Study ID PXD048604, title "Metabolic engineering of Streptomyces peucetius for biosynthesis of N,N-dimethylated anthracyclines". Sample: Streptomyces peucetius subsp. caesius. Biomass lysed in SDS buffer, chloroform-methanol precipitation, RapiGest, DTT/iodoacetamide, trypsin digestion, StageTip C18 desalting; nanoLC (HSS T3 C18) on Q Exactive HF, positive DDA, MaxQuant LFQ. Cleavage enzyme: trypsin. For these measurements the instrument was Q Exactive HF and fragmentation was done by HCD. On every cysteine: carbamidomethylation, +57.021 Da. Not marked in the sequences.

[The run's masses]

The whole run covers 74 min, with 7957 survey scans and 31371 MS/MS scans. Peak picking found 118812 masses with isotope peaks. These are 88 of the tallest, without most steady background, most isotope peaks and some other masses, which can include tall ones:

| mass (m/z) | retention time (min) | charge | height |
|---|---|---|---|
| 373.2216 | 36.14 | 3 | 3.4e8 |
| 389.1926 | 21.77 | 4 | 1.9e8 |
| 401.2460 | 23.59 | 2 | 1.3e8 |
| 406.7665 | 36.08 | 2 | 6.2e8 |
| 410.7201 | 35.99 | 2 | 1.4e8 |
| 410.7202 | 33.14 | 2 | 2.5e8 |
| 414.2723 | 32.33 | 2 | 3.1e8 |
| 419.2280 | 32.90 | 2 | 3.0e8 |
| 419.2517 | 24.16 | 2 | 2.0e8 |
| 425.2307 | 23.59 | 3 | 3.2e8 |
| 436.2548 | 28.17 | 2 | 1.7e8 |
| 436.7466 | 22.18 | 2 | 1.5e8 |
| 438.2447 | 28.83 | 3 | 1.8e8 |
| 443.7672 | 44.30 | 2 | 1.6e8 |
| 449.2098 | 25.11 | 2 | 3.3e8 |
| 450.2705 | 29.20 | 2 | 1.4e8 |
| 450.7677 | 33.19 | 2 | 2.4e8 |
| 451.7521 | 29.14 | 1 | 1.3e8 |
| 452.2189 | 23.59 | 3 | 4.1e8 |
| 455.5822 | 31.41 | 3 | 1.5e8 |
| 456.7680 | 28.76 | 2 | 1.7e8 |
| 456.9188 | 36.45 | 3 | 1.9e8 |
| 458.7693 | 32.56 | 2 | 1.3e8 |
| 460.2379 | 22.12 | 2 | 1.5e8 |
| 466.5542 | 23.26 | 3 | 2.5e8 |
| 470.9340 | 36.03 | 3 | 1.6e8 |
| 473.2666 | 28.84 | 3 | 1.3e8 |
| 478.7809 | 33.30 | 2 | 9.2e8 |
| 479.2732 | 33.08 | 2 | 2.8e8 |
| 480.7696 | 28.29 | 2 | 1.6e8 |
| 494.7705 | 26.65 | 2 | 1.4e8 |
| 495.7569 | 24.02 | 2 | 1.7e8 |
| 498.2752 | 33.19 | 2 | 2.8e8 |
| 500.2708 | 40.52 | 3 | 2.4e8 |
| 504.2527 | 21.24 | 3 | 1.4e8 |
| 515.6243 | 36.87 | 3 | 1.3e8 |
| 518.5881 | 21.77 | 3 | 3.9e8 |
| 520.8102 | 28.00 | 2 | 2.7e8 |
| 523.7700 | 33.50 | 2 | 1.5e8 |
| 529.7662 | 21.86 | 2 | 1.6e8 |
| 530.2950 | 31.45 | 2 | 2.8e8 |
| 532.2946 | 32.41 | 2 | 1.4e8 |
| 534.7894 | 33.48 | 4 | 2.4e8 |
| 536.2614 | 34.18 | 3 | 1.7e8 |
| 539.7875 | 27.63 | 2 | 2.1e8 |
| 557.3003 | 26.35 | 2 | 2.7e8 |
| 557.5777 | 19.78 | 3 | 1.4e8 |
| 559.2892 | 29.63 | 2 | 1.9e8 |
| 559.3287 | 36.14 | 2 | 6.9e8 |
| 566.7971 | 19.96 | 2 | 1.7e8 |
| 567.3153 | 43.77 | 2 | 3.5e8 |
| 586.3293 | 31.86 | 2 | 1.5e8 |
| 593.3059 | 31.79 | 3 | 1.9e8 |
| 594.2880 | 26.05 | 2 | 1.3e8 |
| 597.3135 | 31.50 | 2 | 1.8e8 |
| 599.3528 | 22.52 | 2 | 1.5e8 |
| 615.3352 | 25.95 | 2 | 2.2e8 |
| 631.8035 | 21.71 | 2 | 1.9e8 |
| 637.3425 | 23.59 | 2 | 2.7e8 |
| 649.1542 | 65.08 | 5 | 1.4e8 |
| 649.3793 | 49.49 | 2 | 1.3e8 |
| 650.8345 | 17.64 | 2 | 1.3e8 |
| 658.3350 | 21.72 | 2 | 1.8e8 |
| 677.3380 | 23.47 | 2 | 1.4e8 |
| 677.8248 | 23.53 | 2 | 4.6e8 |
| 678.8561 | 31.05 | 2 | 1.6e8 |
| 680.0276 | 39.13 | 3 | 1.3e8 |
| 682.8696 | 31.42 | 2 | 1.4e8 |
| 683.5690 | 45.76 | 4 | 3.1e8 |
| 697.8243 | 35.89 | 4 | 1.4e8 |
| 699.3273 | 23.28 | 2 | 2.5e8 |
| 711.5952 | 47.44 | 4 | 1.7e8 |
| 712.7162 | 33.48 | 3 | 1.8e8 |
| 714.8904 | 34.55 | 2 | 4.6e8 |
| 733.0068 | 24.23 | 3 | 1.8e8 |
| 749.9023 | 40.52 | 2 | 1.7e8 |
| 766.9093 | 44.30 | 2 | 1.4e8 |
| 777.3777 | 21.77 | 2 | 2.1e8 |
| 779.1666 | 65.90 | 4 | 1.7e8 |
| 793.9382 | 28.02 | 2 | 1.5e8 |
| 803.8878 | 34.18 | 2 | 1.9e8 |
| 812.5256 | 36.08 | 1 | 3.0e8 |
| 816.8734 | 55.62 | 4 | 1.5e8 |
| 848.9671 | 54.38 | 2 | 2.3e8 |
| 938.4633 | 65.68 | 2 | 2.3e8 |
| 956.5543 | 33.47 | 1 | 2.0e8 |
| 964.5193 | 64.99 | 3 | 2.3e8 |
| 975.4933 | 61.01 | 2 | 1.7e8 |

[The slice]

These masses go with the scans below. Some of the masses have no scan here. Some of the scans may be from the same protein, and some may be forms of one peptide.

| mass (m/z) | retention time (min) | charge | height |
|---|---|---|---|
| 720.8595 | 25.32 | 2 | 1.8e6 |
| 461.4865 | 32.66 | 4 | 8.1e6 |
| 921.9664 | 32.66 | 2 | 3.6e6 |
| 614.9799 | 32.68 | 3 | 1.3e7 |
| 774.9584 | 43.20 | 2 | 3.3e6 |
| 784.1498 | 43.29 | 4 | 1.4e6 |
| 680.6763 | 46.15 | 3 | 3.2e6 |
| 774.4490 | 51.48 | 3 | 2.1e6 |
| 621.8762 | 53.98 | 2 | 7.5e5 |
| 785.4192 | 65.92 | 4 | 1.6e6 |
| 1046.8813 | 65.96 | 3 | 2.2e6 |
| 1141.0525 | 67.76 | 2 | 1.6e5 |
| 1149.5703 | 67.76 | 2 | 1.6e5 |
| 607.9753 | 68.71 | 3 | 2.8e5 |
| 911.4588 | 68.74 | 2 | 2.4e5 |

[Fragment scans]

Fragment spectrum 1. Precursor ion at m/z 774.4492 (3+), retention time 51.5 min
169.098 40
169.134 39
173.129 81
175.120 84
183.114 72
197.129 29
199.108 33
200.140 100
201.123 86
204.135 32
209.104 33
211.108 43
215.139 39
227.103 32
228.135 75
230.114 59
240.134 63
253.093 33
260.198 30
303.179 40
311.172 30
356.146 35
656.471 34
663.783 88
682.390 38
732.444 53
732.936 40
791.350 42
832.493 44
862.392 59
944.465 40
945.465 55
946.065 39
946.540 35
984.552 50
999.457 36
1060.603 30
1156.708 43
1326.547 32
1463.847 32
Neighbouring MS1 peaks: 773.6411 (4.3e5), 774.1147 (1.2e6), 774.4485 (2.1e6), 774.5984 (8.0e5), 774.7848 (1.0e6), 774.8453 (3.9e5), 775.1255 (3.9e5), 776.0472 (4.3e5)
Matched peaks: -
Best hit: unidentified

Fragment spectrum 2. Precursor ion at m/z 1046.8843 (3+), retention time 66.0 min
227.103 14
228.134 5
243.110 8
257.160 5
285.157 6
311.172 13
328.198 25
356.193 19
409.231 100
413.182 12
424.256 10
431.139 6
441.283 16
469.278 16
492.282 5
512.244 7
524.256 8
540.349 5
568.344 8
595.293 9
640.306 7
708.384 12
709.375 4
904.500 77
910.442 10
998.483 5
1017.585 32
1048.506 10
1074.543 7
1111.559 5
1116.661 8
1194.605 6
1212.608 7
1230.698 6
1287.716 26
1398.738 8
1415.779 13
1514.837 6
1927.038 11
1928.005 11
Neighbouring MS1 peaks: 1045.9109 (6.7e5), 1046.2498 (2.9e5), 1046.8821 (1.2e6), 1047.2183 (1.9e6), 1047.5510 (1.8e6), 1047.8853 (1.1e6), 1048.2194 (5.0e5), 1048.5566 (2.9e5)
Matched peaks:
227.103 → PE internal
228.134 → VQ internal
243.110 → b4
285.157 → VQG internal
328.198 → a5
356.193 → b5
409.231 → y3
413.182 → PEW internal
424.256 → NVLP internal
431.139 → DDAE internal
441.283 → a6
469.278 → b6
524.256 → y4
540.349 → a7
568.344 → b7
595.293 → y5
640.306 → PEWVQ internal
708.384 → y6
904.500 → y8
998.483 → b11
1017.585 → y9
1111.559 → b12
1116.661 → y10
1194.605 → b13-H2O
1212.608 → b13
1230.698 → y11
1287.716 → y12
1398.738 → y13-NH3
1415.779 → y13
1514.837 → y14
1927.038 → y17
Best hit: AGGGLLVDDAELTPEWVQGNVLPVLADPHR - 0.99
From: UDP-N-acetylglucosamine--N-acetylmuramyl-(pentapeptide) pyrophosphoryl-undecaprenol N-acetylglucosamine transferase (murG, A0ABY6I3R8)

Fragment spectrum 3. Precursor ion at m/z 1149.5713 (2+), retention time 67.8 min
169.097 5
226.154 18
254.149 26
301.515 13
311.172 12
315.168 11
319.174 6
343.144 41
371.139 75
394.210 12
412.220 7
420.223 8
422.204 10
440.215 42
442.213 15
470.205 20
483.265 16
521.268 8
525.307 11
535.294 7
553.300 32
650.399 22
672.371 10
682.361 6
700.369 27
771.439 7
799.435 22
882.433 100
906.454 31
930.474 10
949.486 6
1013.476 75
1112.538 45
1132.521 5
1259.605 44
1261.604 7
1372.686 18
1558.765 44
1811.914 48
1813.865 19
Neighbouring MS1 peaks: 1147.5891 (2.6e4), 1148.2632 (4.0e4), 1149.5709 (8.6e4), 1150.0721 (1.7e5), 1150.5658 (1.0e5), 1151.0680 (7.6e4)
Matched peaks:
254.149 → VPG internal
311.172 → PGVG internal
319.174 → y3
371.139 → b3-NH3
420.223 → y4
440.215 → PGVGE internal
470.205 → b4-NH3
521.268 → y5
553.300 → PGVGEL internal
882.433 → y8
906.454 → y17 2+
1013.476 → y9
1112.538 → y10
1259.605 → y11
1372.686 → y12
1558.765 → y14
1811.914 → y17
Best hit: CNLVPGVGELFVMPTYTTSGR - 0.99

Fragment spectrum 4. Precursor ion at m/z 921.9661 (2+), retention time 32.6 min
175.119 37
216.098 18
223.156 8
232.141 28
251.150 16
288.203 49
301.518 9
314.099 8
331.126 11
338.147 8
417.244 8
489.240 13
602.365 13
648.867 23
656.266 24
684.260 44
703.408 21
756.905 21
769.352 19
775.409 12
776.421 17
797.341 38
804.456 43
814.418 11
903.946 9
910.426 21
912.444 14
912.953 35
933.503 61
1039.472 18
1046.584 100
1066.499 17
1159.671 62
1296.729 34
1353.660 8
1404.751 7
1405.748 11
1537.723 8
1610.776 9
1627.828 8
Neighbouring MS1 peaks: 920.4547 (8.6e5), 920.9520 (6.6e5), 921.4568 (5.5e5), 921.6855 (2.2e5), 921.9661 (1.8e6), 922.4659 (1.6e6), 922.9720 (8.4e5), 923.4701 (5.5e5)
Matched peaks:
175.119 → y1
216.098 → b2
223.156 → HL-CO internal
251.150 → HL internal
288.203 → y2
314.099 → b3-NH3
331.126 → b3
417.244 → y3
602.365 → y5
648.867 → y11 2+
656.266 → a6
684.260 → b6
703.408 → y6
756.905 → y13 2+
769.352 → a7
797.341 → b7
804.456 → y7
814.418 → y14 2+
910.426 → b8
912.953 → parent-H2O 2+
933.503 → y8
1039.472 → b9
1046.584 → y9
1159.671 → y10
1296.729 → y11
1537.723 → b14-H2O
1627.828 → y14
Best hit: SQDSEHLLETTGKELR - 0.99

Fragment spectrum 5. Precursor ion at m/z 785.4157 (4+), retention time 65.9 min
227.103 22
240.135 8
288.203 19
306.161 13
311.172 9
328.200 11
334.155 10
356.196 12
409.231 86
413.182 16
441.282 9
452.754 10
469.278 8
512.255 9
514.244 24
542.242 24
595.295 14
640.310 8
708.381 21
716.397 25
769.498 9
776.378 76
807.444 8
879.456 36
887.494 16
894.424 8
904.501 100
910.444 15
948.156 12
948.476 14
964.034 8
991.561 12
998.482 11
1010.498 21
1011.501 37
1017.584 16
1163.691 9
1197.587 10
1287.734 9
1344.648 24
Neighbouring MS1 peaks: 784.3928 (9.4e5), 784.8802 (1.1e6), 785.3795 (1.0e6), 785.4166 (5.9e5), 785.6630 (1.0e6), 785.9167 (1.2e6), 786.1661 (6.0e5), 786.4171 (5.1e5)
Same neutral mass as scan 2, at another charge and at about the same time. Recurring here: that scan's b5, b6, b11, y3, y5, y6, y8 and y9.
Matched peaks:
328.200 → a5
356.196 → b5
409.231 → y3
413.182 → PEW internal
441.282 → a6
452.754 → y8 2+
469.278 → b6
595.295 → y5
640.310 → PEWVQ internal
708.381 → y6
807.444 → y7
904.501 → y8
998.482 → b11
1017.584 → y9
Best hit: AGGGLLVDDAELTPEWVQGNVLPVLADPHR - 0.90
From: UDP-N-acetylglucosamine--N-acetylmuramyl-(pentapeptide) pyrophosphoryl-undecaprenol N-acetylglucosamine transferase (murG, A0ABY6I3R8)

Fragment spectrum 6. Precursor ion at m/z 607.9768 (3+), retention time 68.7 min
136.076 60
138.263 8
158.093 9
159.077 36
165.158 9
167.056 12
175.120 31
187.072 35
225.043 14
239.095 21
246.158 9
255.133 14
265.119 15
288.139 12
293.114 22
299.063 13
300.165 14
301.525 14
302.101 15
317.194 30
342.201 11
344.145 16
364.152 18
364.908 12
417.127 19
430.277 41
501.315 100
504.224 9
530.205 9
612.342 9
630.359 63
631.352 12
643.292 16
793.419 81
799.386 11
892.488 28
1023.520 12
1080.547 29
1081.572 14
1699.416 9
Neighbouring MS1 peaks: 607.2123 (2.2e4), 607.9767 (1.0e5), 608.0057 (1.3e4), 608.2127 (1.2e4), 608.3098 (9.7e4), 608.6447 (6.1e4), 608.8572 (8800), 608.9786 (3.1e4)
Matched peaks:
136.076 → imm Y
158.093 → y1-NH3
159.077 → a2
175.120 → y1
187.072 → b2
246.158 → y2
265.119 → YE-CO internal
288.139 → VGM internal
293.114 → YE internal
300.165 → y3-NH3
302.101 → b3
317.194 → y3
342.201 → DLL internal
344.145 → DDL internal
364.152 → YEA internal
417.127 → b4
430.277 → y4
501.315 → y5
530.205 → b5
612.342 → y6-H2O
630.359 → y6
643.292 → b6
793.419 → y7
799.386 → b8
892.488 → y8
1023.520 → y9
1080.547 → y10
Best hit: DADDLLVGMVYEAIAAR - 0.99
From: UDP-N-acetylglucosamine--N-acetylmuramyl-(pentapeptide) pyrophosphoryl-undecaprenol N-acetylglucosamine transferase (murG, A0ABY6I3R8)

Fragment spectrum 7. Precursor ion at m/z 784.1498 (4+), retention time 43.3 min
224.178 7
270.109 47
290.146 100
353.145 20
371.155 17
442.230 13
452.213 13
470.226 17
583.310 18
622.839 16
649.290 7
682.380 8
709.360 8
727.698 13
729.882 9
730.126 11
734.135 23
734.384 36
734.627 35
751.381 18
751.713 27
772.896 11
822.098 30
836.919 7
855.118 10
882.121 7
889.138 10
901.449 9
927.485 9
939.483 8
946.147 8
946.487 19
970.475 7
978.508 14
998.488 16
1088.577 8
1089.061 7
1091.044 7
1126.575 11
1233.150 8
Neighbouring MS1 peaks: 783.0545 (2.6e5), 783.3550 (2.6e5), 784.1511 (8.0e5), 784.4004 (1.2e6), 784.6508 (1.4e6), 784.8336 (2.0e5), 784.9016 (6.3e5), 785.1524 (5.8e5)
Matched peaks:
270.109 → PGD internal
290.146 → y2
371.155 → PGDT internal
470.226 → PGDTV internal
583.310 → PGDTVL internal
622.839 → y11 2+
649.290 → y5
727.698 → y20 3+
751.381 → y21 3+
751.713 → y21 3+ isotope
772.896 → y14 2+
822.098 → y23 3+
836.919 → y15 2+
855.118 → y24 3+
901.449 → y16 2+
946.147 → y27 3+
946.487 → y27 3+ isotope
978.508 → y28 3+
998.488 → y18 2+
1091.044 → y20 2+
1126.575 → y21 2+
Best hit: AEPGDTVLVAGKGHEQGQDIAGVVRPFDDR - 0.90

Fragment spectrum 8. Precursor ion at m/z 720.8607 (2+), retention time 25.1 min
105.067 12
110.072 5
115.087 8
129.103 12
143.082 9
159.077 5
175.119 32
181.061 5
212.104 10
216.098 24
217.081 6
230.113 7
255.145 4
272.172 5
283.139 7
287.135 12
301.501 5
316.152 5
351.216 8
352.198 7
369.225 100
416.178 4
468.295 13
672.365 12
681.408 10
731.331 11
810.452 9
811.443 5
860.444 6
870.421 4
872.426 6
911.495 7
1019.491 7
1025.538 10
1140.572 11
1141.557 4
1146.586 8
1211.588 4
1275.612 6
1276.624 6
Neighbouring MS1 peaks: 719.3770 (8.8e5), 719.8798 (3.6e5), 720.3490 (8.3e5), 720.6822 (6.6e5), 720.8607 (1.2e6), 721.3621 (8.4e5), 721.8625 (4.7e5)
Matched peaks:
115.087 → a2
143.082 → b2
159.077 → AS internal
175.119 → y1
212.104 → b3-H2O
216.098 → NT internal
230.113 → b3
255.145 → y2-NH3
272.172 → y2
283.139 → b4-H2O
351.216 → y3-H2O
352.198 → y3-NH3
369.225 → y3
416.178 → b5
468.295 → y4
681.408 → y6
810.452 → y7
911.495 → y8
1025.538 → y9
1140.572 → y10
Best hit: AASADNTENVVPPR - 0.99

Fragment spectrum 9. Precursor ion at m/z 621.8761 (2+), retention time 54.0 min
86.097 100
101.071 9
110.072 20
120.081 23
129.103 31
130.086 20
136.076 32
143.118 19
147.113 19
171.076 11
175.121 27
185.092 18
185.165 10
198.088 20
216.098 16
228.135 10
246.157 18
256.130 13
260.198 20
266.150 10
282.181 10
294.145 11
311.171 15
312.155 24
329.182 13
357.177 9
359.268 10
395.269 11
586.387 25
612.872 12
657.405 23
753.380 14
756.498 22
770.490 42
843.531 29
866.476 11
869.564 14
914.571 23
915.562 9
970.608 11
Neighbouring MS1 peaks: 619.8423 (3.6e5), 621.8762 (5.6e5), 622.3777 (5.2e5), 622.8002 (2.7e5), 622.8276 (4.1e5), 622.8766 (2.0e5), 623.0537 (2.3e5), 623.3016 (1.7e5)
Matched peaks:
86.097 → imm L/I
101.071 → a1
129.103 → y1-H2O
130.086 → y1-NH3
147.113 → y1
198.088 → b2-H2O
216.098 → b2
228.135 → GLG internal
260.198 → y2
311.171 → b3-H2O
312.155 → b3-NH3
329.182 → b3
359.268 → y3
586.387 → y6
612.872 → parent-H2O 2+
756.498 → y8
843.531 → y9
866.476 → b10-H2O
914.571 → y10
Best hit: QSLASGLGGLVLK - 0.99
From: Regulatory protein (dnrN, Q54821)

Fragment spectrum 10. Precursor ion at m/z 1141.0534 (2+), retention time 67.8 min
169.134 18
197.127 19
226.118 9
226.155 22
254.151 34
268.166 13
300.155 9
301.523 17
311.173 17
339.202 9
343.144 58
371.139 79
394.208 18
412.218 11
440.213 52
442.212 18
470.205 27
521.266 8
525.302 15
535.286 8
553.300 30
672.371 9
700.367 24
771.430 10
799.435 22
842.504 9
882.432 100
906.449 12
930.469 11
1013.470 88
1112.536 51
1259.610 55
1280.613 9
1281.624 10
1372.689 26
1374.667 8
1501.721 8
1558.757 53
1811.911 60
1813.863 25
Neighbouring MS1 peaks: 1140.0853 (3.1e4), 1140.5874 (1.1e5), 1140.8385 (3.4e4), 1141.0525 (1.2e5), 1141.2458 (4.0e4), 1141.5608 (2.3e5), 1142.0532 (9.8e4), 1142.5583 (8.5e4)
Against scan 3, the neutral mass is about 17.04 Da lighter. Shared peaks include that scan's y8, y9, y10, y11, y12, y14, y17 and y17 2+.
Matched peaks:
169.134 → VP-CO internal
197.127 → VP internal
254.151 → VPG internal
300.155 → GEL internal
311.173 → PGVG internal
343.144 → a3
371.139 → b3
440.213 → PGVGE internal
442.212 → a4
470.205 → b4
521.266 → y5
553.300 → PGVGEL internal
882.432 → y8
906.449 → y17 2+
1013.470 → y9
1112.536 → y10
1259.610 → y11
1372.689 → y12
1501.721 → y13
1558.757 → y14
1811.911 → y17
Best hit: CN(-nh3)LVPGVGELFVMPTYTTSGR - 0.75; or another sequence or form - 0.25

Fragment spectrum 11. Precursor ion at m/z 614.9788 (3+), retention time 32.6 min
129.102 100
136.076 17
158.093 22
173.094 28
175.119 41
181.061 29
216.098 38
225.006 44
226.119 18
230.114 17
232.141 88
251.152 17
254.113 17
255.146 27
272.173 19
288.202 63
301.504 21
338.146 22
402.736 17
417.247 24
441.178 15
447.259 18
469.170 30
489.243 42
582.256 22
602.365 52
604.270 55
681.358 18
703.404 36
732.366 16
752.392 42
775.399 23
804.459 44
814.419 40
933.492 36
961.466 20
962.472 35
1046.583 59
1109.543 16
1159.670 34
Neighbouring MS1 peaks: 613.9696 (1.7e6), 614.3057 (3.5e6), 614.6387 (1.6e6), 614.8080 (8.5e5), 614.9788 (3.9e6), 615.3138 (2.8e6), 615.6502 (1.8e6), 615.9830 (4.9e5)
The same neutral mass as scan 4, in a different charge state and at about the same time. Recurring here: scan 4's y3, y5, y6, y7, y8, y9, y10 and y14 2+.
Matched peaks:
158.093 → y1-NH3
175.119 → y1
216.098 → b2
288.202 → y2
402.736 → y7 2+
417.247 → y3
469.170 → DSEH internal
602.365 → y5
703.404 → y6
804.459 → y7
814.419 → y14 2+
933.492 → y8
1046.583 → y9
1159.670 → y10
Best hit: SQDSEHLLETTGKELR - 0.99

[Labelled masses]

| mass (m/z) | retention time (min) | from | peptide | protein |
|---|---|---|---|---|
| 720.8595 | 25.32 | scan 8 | AASADNTENVVPPR | - |
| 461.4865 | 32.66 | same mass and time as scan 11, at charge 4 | SQDSEHLLETTGKELR | - |
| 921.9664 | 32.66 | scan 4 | SQDSEHLLETTGKELR | - |
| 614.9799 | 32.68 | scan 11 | SQDSEHLLETTGKELR | - |
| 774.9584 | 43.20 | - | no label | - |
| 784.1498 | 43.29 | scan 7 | AEPGDTVLVAGKGHEQGQDIAGVVRPFDDR | - |
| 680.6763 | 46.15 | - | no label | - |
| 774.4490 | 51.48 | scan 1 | no label | - |
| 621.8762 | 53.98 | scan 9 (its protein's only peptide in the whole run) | QSLASGLGGLVLK | dnrN (rests on one peptide) |
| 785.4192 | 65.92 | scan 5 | AGGGLLVDDAELTPEWVQGNVLPVLADPHR | murG |
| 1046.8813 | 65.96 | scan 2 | AGGGLLVDDAELTPEWVQGNVLPVLADPHR | murG |
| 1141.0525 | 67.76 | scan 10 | CN(-nh3)LVPGVGELFVMPTYTTSGR (uncertain) | - |
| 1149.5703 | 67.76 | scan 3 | CNLVPGVGELFVMPTYTTSGR | - |
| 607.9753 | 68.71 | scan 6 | DADDLLVGMVYEAIAAR | murG |
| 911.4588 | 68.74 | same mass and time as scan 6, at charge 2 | DADDLLVGMVYEAIAAR | murG |

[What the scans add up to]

- Scans 2, 5 and 6: 2 peptides of UDP-N-acetylglucosamine--N-acetylmuramyl-(pentapeptide) pyrophosphoryl-undecaprenol N-acetylglucosamine transferase (murG, A0ABY6I3R8). These scans cover residues 301-330 and 345-361 of its 364 residues.